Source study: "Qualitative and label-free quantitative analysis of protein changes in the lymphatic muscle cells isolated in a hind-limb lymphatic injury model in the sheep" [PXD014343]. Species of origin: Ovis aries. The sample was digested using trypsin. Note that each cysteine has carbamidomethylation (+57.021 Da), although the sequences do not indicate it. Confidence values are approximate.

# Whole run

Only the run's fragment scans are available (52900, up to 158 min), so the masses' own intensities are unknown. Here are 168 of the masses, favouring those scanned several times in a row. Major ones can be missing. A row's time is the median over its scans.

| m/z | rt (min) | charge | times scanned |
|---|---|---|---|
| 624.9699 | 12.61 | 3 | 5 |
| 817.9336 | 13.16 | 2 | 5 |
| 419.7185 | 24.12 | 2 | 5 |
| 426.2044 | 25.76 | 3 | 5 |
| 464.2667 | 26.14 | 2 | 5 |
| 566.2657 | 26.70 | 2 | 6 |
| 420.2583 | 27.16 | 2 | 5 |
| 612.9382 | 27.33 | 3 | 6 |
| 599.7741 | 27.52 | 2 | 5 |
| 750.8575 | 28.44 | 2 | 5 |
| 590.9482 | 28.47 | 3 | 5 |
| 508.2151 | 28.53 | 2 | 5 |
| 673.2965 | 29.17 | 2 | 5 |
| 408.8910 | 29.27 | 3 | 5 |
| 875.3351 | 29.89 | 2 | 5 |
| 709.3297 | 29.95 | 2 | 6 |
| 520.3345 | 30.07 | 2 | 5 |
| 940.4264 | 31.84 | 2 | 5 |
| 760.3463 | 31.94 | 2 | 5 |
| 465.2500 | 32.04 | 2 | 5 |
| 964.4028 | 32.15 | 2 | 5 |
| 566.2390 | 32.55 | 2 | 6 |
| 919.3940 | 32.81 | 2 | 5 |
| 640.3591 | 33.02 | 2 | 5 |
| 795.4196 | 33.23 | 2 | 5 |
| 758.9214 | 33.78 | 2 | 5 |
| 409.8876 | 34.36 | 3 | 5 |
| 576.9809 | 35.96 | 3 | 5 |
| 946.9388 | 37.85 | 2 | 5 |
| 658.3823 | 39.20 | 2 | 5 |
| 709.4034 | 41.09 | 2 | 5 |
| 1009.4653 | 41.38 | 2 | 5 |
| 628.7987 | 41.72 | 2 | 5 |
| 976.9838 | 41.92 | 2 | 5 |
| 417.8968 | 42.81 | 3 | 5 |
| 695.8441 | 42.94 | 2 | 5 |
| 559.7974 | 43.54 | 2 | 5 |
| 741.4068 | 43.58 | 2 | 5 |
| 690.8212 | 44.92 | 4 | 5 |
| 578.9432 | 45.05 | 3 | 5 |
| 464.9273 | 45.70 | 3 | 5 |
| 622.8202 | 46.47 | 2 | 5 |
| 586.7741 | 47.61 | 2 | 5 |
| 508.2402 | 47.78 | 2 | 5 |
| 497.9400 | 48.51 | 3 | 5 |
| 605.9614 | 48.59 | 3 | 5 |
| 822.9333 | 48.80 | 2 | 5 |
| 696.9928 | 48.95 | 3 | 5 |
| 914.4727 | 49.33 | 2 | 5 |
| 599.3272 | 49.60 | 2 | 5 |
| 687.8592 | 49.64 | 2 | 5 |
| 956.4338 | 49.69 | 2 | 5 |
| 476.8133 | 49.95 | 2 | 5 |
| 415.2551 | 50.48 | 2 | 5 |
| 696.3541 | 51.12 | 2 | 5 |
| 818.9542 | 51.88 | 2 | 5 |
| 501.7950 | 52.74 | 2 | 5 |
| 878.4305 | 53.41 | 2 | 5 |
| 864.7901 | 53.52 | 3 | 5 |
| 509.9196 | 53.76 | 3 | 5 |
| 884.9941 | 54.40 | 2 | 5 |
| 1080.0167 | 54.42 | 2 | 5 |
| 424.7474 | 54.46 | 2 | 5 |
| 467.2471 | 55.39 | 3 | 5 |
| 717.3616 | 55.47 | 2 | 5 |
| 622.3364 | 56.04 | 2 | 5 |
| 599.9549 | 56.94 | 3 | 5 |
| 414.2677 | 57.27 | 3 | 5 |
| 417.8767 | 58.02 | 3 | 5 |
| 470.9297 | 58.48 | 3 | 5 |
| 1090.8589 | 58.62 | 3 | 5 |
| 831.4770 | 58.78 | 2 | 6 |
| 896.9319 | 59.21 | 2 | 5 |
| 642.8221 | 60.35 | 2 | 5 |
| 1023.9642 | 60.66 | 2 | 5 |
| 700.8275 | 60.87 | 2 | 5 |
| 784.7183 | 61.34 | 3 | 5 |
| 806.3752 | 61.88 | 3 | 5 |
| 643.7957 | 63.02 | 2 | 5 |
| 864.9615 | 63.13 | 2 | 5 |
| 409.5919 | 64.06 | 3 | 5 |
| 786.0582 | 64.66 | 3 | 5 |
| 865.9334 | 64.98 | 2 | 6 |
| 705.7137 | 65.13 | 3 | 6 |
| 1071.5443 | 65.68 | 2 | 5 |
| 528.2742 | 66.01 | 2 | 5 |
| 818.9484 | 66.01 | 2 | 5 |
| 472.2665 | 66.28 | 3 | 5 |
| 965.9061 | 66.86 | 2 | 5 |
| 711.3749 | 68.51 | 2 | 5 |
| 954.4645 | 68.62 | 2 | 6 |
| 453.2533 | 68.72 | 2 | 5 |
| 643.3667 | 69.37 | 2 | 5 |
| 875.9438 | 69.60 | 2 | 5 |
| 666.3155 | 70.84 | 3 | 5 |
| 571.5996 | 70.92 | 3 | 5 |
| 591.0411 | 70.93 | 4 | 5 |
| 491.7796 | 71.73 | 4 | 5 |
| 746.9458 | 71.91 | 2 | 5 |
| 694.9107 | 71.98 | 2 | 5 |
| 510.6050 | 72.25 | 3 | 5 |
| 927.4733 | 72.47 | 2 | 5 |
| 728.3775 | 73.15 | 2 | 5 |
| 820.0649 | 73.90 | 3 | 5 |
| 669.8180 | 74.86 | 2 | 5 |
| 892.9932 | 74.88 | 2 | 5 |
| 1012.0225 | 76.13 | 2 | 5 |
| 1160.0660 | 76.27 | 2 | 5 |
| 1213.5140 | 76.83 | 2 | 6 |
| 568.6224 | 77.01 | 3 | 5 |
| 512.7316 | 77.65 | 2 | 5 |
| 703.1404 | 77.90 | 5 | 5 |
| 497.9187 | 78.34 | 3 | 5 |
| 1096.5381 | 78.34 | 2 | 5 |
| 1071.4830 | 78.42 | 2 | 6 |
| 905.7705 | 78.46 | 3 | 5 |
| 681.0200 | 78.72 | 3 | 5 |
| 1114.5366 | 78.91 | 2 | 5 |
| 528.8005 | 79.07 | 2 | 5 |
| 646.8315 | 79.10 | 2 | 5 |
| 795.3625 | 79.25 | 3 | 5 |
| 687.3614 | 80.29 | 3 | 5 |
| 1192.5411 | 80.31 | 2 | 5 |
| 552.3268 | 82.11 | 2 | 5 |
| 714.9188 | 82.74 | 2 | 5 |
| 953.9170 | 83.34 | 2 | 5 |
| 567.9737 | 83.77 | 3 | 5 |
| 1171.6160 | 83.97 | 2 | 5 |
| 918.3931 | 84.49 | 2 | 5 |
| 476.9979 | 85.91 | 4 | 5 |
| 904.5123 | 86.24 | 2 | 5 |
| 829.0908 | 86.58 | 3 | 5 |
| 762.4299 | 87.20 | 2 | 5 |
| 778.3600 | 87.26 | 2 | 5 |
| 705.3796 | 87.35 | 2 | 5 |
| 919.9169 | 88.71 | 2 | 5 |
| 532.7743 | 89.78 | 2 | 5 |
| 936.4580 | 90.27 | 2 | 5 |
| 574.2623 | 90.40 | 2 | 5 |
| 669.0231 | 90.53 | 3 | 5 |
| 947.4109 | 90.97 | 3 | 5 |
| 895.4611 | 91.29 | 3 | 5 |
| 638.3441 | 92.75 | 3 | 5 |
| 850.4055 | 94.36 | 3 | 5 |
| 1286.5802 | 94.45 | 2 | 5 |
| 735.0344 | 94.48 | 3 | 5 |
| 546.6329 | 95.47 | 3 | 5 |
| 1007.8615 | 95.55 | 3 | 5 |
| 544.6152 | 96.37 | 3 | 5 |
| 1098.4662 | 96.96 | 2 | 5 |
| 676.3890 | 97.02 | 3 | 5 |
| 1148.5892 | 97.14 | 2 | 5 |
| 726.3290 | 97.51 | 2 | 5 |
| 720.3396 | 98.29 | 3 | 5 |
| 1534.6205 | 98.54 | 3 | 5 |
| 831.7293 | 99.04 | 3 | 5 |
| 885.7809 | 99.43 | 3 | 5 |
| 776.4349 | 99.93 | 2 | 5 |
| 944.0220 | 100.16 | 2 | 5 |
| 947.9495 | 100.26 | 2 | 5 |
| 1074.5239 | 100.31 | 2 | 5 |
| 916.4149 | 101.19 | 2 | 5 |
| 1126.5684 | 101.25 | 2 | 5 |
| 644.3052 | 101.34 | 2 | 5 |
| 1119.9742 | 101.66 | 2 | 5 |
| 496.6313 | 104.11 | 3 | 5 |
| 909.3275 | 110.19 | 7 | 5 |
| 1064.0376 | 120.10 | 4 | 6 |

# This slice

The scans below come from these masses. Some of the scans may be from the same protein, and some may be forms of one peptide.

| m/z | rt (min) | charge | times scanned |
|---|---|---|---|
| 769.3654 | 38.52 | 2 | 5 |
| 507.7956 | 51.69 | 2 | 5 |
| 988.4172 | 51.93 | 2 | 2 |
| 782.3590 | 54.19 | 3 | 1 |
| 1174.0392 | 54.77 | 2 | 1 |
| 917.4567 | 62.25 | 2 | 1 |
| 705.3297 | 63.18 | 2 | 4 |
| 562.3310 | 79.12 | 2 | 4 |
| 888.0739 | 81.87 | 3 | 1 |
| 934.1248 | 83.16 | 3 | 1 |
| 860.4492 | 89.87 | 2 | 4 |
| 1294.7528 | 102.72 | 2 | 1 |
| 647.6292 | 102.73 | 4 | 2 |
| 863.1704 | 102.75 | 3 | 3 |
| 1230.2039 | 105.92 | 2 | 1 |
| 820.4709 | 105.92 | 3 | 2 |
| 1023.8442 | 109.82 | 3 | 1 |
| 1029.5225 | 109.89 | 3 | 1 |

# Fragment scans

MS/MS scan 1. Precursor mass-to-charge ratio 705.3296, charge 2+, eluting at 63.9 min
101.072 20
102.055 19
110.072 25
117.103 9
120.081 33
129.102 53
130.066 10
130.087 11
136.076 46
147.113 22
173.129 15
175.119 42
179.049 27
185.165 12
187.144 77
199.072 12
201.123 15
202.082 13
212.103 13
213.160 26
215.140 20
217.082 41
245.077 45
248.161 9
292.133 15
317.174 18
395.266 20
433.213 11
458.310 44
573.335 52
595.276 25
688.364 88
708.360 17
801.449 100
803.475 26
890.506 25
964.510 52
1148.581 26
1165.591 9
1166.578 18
ID: DESNYLDDALVR
How sure: 99%
Protein: Annexin A4 (ANXA4, A0AC11B1F6)
Explained peaks:
175.119: y(1)
458.310: y(4)
573.335: y(5)
688.364: y(6)
801.449: y(7)
964.510: y(8)
1165.591: y(10)
245.077: b(2)
217.082: a(2)
185.165: int(LV-CO)
202.082: int(SN)
213.160: int(LV)
102.055: imm E
136.076: imm Y

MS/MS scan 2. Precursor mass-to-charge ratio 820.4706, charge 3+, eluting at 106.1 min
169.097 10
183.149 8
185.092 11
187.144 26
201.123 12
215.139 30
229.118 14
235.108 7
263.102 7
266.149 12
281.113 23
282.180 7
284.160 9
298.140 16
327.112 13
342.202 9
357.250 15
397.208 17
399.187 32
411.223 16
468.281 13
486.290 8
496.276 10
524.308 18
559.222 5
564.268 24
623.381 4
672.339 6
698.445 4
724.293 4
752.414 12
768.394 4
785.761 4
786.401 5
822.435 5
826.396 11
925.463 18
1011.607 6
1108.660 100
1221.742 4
ID: TLVPAEVVSENVIPALELVEPIK
How sure: 90%
Protein: Prosaposin (PSAP, A0AC11C3C5)
Explained peaks:
357.250: y(3)
486.290: y(4)
698.445: y(6)
1011.607: y(9)
1108.660: y(10)
1221.742: y(11)
215.139: b(2)
468.281: y(4)-H2O
187.144: a(2)
282.180: int(IPA)
298.140: int(PAE)
342.202: int(ELV)
397.208: int(VPAE)
411.223: int(PALE)
496.276: int(PAEVV)
524.308: int(PALEL)

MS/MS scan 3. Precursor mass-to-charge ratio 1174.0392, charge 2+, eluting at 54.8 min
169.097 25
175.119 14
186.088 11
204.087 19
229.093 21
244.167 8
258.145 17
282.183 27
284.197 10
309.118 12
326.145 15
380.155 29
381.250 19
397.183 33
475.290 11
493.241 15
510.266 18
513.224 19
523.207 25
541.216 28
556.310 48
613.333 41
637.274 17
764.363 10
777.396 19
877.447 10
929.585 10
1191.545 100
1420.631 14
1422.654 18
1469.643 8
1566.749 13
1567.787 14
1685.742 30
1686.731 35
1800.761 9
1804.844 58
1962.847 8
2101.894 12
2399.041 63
ID: GQMSHPGEVCSALNLCESLQK with an M+2 precursor
How sure: 90%
Protein: Prosaposin (PSAP, A0AC11C3C5)
Explained peaks:
475.290: y(4)
764.363: y(6)
877.447: y(7)
1422.654: y(12)
1804.844: y(16)
186.088: b(2)
541.216: b(5)
258.145: y(2)-NH3
523.207: b(5)-H2O
513.224: a(5)

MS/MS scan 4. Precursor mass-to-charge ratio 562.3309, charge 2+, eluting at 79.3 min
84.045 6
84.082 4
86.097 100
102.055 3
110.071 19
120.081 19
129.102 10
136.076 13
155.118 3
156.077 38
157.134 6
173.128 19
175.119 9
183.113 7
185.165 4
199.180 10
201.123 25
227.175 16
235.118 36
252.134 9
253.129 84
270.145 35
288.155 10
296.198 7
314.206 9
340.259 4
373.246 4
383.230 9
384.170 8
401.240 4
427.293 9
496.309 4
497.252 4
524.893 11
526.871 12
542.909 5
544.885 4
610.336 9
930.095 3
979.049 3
ID: TVIIKGFMSK
How sure: 90%
Protein: Dynein axonemal heavy chain 5 (DNAH5, A0AC11ESP5)
Explained peaks:
201.123: b(2)
314.206: b(3)
427.293: b(4)
129.102: y(1)-H2O
183.113: b(2)-H2O
296.198: b(3)-H2O
173.128: a(2)
84.082: imm K-NH3
86.097: imm L/I
120.081: imm F

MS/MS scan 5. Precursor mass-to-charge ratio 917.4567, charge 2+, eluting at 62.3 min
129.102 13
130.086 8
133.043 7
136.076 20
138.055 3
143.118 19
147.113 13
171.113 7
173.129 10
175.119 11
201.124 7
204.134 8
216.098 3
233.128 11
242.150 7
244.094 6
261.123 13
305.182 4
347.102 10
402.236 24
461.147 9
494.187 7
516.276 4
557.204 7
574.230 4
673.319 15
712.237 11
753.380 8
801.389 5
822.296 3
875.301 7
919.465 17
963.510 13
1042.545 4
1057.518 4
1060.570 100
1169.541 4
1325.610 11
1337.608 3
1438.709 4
ID: TVCGENLPPLSYDQLK
How sure: 90%
Protein: Cytochrome P450 family 51 subfamily A member 1 (CYP51A1, A0AC11BPK9)
Explained peaks:
147.113: y(1)
753.380: y(6)
963.510: y(8)
1060.570: y(9)
201.124: b(2)
129.102: y(1)-H2O
130.086: y(1)-NH3
173.129: a(2)
216.098: int(EN-CO)
242.150: int(QL)
244.094: int(EN)
347.102: int(CGE)
461.147: int(CGEN)
494.187: int(SYDQ)
673.319: int(PPLSYD)
133.043: imm C(cam)
136.076: imm Y

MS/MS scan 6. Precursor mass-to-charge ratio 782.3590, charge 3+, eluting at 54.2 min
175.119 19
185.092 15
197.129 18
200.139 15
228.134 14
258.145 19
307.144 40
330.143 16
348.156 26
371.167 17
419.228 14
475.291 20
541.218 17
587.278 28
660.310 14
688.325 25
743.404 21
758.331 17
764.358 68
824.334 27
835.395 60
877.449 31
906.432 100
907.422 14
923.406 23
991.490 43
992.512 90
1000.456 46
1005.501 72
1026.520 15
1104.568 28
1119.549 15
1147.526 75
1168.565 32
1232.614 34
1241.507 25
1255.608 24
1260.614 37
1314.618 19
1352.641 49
ID: GQMSHPGEVCSALNLCESLQK
How sure: 90%
Protein: Prosaposin (PSAP, A0AC11C3C5)
Explained peaks:
475.291: y(4)
764.358: y(6)
877.449: y(7)
991.490: y(8)
1104.568: y(9)
541.218: b(5)
348.156: b(7)^2
824.334: b(8)
923.406: b(9)
1241.507: b(12)
258.145: y(2)-NH3

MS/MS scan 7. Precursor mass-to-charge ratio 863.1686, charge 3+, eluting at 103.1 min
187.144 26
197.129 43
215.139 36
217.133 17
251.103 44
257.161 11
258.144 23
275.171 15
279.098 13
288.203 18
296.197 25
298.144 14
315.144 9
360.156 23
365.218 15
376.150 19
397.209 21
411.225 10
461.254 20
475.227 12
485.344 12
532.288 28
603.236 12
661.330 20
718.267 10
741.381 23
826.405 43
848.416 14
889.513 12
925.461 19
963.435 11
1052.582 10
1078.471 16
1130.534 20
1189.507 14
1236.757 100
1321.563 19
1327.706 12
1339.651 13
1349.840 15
Against scan 2, this peptide measures about 128.09 Da heavier. Shared peaks include that scan's b(2). Shifted by that mass: that scan's y(3) to 485.344 (y(4) here), y(10) to 1236.757 (y(11) here), y(11) to 1349.840 (y(12) here).
ID: TLVPAEVVSENVIPALELVEPIKK
How sure: 60%
Protein: Prosaposin (PSAP, A0AC11C3C5), if the peptide is right
Explained peaks:
485.344: y(4)
1236.757: y(11)
1349.840: y(12)
215.139: b(2)
197.129: b(2)-H2O
296.197: b(3)-H2O
187.144: a(2)
397.209: int(VPAE)
411.225: int(PALE)

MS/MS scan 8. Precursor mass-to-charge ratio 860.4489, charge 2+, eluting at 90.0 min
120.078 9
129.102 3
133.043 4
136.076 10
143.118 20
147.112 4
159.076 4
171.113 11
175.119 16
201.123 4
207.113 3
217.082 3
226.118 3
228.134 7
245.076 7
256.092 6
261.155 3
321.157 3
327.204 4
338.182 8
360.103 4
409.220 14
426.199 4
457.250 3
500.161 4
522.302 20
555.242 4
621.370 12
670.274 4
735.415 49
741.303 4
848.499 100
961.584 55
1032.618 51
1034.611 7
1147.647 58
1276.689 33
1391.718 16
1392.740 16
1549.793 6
ID: GLGTDEDAIINVLAYR
How sure: 99%
Protein: Annexin A4 (ANXA4, A0AC11B1F6)
Explained peaks:
175.119: y(1)
338.182: y(2)
409.220: y(3)
522.302: y(4)
621.370: y(5)
735.415: y(6)
848.499: y(7)
961.584: y(8)
1032.618: y(9)
1147.647: y(10)
1276.689: y(11)
1391.718: y(12)
1549.793: y(14)
171.113: b(2)
228.134: b(3)
321.157: y(2)-NH3
426.199: b(5)-H2O
555.242: b(6)-H2O
670.274: b(7)-H2O
741.303: b(8)-H2O
143.118: a(2)
159.076: int(GT)
217.082: int(TD)
245.076: int(DE)
327.204: int(INV)
360.103: int(DED)
136.076: imm Y

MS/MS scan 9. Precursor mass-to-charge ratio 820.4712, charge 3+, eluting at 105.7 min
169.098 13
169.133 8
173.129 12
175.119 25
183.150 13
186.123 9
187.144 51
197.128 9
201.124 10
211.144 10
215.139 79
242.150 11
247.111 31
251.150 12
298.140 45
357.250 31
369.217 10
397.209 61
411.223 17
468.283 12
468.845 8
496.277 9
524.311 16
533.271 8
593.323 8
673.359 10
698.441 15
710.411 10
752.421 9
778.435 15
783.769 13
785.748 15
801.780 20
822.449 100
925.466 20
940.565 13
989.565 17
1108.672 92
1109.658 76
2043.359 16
The same precursor as scan 2 and at about the same time. Shared peaks include scan 2's b(2), y(3), y(6) and y(10).
ID: TLVPAEVVSENVIPALELVEPIK
How sure: 90%
Protein: Prosaposin (PSAP, A0AC11C3C5)
Explained peaks:
357.250: y(3)
698.441: y(6)
940.565: y(8)
1108.672: y(10)
989.565: y(18)^2
215.139: b(2)
710.411: b(7)
468.283: y(4)-H2O
197.128: b(2)-H2O
593.323: b(6)-H2O
187.144: a(2)
298.140: int(PAE)
397.209: int(VPAE)
411.223: int(PALE)
496.277: int(PAEVV)
524.311: int(PALEL)

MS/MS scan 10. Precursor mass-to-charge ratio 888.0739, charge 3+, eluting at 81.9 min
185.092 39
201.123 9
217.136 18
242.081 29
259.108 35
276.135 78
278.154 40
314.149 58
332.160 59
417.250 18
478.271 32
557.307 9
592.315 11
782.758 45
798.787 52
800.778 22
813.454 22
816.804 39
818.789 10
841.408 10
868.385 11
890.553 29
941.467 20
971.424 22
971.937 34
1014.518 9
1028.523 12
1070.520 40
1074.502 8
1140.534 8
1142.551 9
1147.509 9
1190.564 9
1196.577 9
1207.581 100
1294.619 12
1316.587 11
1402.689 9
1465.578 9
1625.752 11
ID: unassigned

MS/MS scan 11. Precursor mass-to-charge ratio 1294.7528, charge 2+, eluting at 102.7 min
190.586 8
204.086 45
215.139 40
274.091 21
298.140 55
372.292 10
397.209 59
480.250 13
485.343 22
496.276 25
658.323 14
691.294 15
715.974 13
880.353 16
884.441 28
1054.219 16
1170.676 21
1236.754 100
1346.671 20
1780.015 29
ID: TLVPAEVVSENVIPALELVEPIKK with an M+1 precursor
How sure: 40%
Other contenders: TLVPAEVVSEN(deam)VIPALELVEPIKK, 20%
The 1 Da shift has two readings: isotope or deamidation.
Protein: Prosaposin (PSAP, A0AC11C3C5), if the peptide is right
Explained peaks for the first candidate:
485.343: y(4)
1236.754: y(11)
215.139: b(2)
298.140: int(PAE)
397.209: int(VPAE)
496.276: int(PAEVV)

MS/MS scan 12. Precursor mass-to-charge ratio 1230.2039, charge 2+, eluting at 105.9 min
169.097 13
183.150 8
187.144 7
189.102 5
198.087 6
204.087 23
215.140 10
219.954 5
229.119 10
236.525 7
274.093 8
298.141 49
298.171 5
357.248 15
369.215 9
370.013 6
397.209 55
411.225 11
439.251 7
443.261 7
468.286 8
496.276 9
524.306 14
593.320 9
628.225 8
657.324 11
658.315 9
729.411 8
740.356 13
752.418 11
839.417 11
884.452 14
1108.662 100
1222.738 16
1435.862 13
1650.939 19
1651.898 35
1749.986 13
The same neutral mass as scan 9, in a different charge state and at about the same time. Shared peaks include scan 9's b(2), y(3) and y(10).
ID: TLVPAEVVSENVIPALELVEPIK
How sure: 60%
Protein: Prosaposin (PSAP, A0AC11C3C5), if the peptide is right
Explained peaks:
357.248: y(3)
1108.662: y(10)
1650.939: y(15)
1749.986: y(16)
215.140: b(2)
468.286: y(4)-H2O
593.320: b(6)-H2O
187.144: a(2)
298.141: int(PAE)
397.209: int(VPAE)
411.225: int(PALE)
496.276: int(PAEVV)
524.306: int(PALEL)

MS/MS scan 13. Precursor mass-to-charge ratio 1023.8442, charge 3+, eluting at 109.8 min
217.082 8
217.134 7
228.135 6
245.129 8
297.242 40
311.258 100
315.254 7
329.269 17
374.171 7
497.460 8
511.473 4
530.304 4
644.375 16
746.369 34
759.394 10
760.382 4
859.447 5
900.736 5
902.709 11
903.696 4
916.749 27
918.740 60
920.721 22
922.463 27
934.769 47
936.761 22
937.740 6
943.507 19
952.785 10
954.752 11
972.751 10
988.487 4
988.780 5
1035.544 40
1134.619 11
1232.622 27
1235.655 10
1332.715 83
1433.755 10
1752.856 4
ID: SELSGNFEQVILGMMTPTVLYDVQELR
How sure: 90%
Protein: Annexin A4 (ANXA4, A0AC11B1F6)
Explained peaks:
644.375: y(5)
759.394: y(6)
922.463: y(7)
1035.544: y(8)
1134.619: y(9)
1235.655: y(10)
1332.715: y(11)
1433.755: y(12)
1752.856: y(15)
217.082: b(2)
1232.622: y(21)-H2O^2

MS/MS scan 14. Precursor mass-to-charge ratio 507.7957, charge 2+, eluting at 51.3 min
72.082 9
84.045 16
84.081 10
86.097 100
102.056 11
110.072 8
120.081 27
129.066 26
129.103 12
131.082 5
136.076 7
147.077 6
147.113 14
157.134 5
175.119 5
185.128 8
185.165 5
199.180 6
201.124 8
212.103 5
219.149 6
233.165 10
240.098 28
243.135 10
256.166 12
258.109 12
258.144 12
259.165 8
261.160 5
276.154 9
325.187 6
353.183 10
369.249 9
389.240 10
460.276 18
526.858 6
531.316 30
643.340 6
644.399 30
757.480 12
ID: EQILAALEK
How sure: 99%
Protein: Prosaposin (PSAP, A0AC11C3C5)
Explained peaks:
147.113: y(1)
276.154: y(2)
389.240: y(3)
460.276: y(4)
531.316: y(5)
644.399: y(6)
757.480: y(7)
258.109: b(2)
129.103: y(1)-H2O
258.144: y(2)-H2O
240.098: b(2)-H2O
353.183: b(3)-H2O
102.056: a(1)
157.134: int(LA-CO)
185.128: int(LA)
243.135: int(LE)
256.166: int(LAA)
369.249: int(ILAA)
84.045: imm E-H2O
84.081: imm K-NH3
86.097: imm L/I

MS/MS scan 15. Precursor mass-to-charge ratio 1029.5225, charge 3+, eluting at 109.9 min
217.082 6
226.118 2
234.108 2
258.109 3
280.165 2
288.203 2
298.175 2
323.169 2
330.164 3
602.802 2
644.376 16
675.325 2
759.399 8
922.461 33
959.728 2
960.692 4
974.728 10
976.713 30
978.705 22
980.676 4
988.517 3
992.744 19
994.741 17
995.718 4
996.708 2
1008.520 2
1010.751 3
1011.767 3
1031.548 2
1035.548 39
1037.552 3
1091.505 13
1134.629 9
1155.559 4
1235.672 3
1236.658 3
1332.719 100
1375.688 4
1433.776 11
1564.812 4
ID: SELSGNFEQVILGM(ox)MTPTVLYDVQELR with an M+1 precursor
How sure: 85%
Other contenders: SELSGNFEQVILGMM(ox)TPTVLYDVQELR with an M+1 precursor, 5%
Positional isomers that this scan does not fully resolve.
Protein: Annexin A4 (ANXA4, A0AC11B1F6)
Explained peaks for the first candidate:
288.203: y(2)
644.376: y(5)
759.399: y(6)
922.461: y(7)
1035.548: y(8)
1134.629: y(9)
1235.672: y(10)
1332.719: y(11)
1433.776: y(12)
1564.812: y(13)
217.082: b(2)
330.164: b(3)
1091.505: b(10)
258.109: int(EQ)
280.165: int(PTV-H2O)
298.175: int(PTV)

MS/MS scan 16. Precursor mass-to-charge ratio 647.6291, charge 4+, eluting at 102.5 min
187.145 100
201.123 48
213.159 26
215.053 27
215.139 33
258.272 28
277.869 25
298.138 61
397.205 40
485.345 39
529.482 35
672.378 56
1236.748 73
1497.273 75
Compared with scan 9, the neutral mass is about 128.10 Da heavier. The peaks in common include scan 9's b(2). Moved by the same mass: scan 9's y(3) to 485.345 (y(4) here), y(10) to 1236.748 (y(11) here).
ID: TLVPAEVVSENVIPALELVEPIKK
How sure: 60%
Protein: Prosaposin (PSAP, A0AC11C3C5), if the peptide is right
Explained peaks:
485.345: y(4)
1236.748: y(11)
215.139: b(2)
187.145: a(2)
298.138: int(PAE)

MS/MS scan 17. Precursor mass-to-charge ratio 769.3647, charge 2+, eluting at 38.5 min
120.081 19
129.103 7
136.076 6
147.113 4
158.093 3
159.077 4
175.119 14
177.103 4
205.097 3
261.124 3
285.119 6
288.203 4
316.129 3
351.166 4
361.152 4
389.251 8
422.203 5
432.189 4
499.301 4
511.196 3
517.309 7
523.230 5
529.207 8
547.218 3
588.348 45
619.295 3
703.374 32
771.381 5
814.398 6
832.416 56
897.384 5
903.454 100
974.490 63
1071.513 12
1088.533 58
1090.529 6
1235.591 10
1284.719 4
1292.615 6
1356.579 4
ID: ASSGFNAAEDAQTLR
How sure: 99%
Protein: Annexin A4 (ANXA4, A0AC11B1F6)
Explained peaks:
175.119: y(1)
288.203: y(2)
389.251: y(3)
517.309: y(4)
588.348: y(5)
703.374: y(6)
832.416: y(7)
903.454: y(8)
974.490: y(9)
1088.533: y(10)
1235.591: y(11)
1292.615: y(12)
159.077: b(2)
158.093: y(1)-NH3
499.301: y(4)-H2O
814.398: y(7)-H2O
1071.513: y(10)-NH3
285.119: b(4)-H2O
432.189: b(5)-H2O
547.218: b(6)-NH3
177.103: int(GF-CO)
205.097: int(GF)
120.081: imm F

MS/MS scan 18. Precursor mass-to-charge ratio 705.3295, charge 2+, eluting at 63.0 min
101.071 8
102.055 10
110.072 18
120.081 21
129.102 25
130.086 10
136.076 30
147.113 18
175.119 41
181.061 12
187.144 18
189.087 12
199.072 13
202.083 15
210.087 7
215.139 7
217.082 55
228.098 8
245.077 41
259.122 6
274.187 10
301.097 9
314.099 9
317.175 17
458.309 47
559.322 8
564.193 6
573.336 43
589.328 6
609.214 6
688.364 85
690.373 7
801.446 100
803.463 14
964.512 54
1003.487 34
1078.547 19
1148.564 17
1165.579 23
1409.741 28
Same precursor as scan 1. The peaks in common include scan 1's b(2), y(1), y(4), y(5), y(6), y(7), y(8) and y(10).
ID: DESNYLDDALVR
How sure: 99%
Protein: Annexin A4 (ANXA4, A0AC11B1F6)
Explained peaks:
175.119: y(1)
274.187: y(2)
458.309: y(4)
573.336: y(5)
688.364: y(6)
801.446: y(7)
964.512: y(8)
1078.547: y(9)
1165.579: y(10)
245.077: b(2)
609.214: b(5)
1148.564: y(10)-NH3
314.099: b(3)-H2O
217.082: a(2)
202.083: int(SN)
102.055: imm E
136.076: imm Y

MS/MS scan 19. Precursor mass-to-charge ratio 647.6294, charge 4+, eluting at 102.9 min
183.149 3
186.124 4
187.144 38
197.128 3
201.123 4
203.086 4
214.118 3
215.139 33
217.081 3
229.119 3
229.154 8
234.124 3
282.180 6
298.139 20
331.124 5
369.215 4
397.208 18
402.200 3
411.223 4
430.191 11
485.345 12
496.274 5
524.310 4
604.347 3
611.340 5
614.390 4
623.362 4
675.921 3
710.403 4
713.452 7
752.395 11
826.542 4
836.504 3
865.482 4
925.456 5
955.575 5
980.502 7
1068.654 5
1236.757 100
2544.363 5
Against scan 9, this peptide measures about 128.10 Da heavier. The peaks in common include that scan's b(2) and b(7). Shifted by that mass: that scan's y(3) to 485.345 (y(4) here), y(6) to 826.542 (y(7) here), y(8) to 1068.654 (y(9) here), y(10) to 1236.757 (y(11) here).
ID: TLVPAEVVSENVIPALELVEPIKK
How sure: 90%
Protein: Prosaposin (PSAP, A0AC11C3C5)
Explained peaks:
485.345: y(4)
614.390: y(5)
713.452: y(6)
826.542: y(7)
955.575: y(8)
1068.654: y(9)
1236.757: y(11)
215.139: b(2)
611.340: b(6)
710.403: b(7)
197.128: b(2)-H2O
187.144: a(2)
186.124: int(NV-CO)
201.123: int(EV-CO)
214.118: int(NV)
217.081: int(SE)
229.119: int(EV)
282.180: int(IPA)
298.139: int(PAE)
331.124: int(SEN)
397.208: int(VPAE)
411.223: int(PALE)
430.191: int(VSEN)
496.274: int(PAEVV)
524.310: int(PALEL)

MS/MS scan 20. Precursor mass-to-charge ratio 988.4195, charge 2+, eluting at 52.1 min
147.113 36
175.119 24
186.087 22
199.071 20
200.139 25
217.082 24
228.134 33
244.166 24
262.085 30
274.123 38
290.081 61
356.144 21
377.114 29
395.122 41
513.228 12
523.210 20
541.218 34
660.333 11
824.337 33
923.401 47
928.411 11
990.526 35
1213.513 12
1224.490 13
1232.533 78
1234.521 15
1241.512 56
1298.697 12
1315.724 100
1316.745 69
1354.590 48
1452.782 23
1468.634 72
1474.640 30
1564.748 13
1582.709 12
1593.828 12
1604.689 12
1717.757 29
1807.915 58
Compared with scan 6, the neutral mass is about 369.23 Da lighter. Recurring here: scan 6's b(5), b(8), b(9) and b(12). Moved by the same mass: scan 6's y(6) to 395.122 (y(3) here).
ID: GQMSHPGEVCSALNLCES
How sure: 90%
Protein: Prosaposin (PSAP, A0AC11C3C5)
Explained peaks:
395.122: y(3)
186.087: b(2)
541.218: b(5)
824.337: b(8)
923.401: b(9)
1241.512: b(12)
1354.590: b(13)
1468.634: b(14)
217.082: y(2)-H2O
377.114: y(3)-H2O
523.210: b(5)-H2O
1224.490: b(12)-NH3
513.228: a(5)
1213.513: a(12)

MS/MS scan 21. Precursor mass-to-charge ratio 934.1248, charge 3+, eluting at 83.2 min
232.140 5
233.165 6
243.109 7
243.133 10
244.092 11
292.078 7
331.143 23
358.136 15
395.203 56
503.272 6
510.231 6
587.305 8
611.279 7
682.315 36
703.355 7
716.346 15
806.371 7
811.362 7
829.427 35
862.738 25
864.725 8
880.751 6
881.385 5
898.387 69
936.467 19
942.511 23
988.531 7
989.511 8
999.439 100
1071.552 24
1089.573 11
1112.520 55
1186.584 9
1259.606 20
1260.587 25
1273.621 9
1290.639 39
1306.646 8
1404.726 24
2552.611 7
ID: KLSEEEILENQDLFLTSEATDYGR
How sure: 99%
Protein: Reticulocalbin-2 (JEQ12_007843, A0A6P3YMN3)
Explained peaks:
232.140: y(2)
395.203: y(3)
510.231: y(4)
611.279: y(5)
682.315: y(6)
811.362: y(7)
898.387: y(8)
999.439: y(9)
1112.520: y(10)
1259.606: y(11)
587.305: b(5)
716.346: b(6)
829.427: b(7)
942.511: b(8)
1071.552: b(9)
243.109: int(NQ)
243.133: int(EI)
244.092: int(EN)
358.136: int(NQD)

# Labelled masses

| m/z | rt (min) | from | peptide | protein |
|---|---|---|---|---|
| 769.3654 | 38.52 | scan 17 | ASSGFNAAEDAQTLR | ANXA4 |
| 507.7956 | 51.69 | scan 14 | EQILAALEK | PSAP |
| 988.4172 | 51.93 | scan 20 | GQMSHPGEVCSALNLCES | PSAP |
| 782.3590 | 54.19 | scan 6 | GQMSHPGEVCSALNLCESLQK | PSAP |
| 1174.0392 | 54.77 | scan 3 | GQMSHPGEVCSALNLCESLQK with an M+2 precursor | PSAP |
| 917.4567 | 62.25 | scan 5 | TVCGENLPPLSYDQLK | CYP51A1 |
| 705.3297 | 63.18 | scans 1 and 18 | DESNYLDDALVR | ANXA4 |
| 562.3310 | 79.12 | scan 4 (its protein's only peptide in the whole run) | TVIIKGFMSK | DNAH5 (rests on one peptide) |
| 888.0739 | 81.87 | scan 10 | unknown | - |
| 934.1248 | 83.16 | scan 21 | KLSEEEILENQDLFLTSEATDYGR | Reticulocalbin-2 (A0A6P3YMN3) |
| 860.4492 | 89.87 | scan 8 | GLGTDEDAIINVLAYR | ANXA4 |
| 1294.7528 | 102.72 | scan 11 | TLVPAEVVSENVIPALELVEPIKK with an M+1 precursor (only a guess) | PSAP, if the peptide is right |
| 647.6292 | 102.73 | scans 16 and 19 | TLVPAEVVSENVIPALELVEPIKK | PSAP |
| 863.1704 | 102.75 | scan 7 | TLVPAEVVSENVIPALELVEPIKK (uncertain) | PSAP, if the peptide is right |
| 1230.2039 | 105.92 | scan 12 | TLVPAEVVSENVIPALELVEPIK (uncertain) | PSAP, if the peptide is right |
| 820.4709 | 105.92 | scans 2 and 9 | TLVPAEVVSENVIPALELVEPIK | PSAP |
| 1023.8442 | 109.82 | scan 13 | SELSGNFEQVILGMMTPTVLYDVQELR | ANXA4 |
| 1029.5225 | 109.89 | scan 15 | SELSGNFEQVILGM(ox)MTPTVLYDVQELR with an M+1 precursor (site uncertain) | ANXA4 |

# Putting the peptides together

- Scans 1, 8, 13, 15, 17 and 18: 4 peptides of Annexin A4 (ANXA4, A0AC11B1F6). These scans cover residues 24-38, 43-58, 84-110 and 175-186 of its 333 residues.
- Scans 2, 3, 6, 9, 14, 19 and 20: 5 peptides of Prosaposin (PSAP, A0AC11C3C5). These scans cover residues 123-143, 285-308 and 434-442 of its 528 residues. Scans 7, 11, 12 and 16 may belong here too.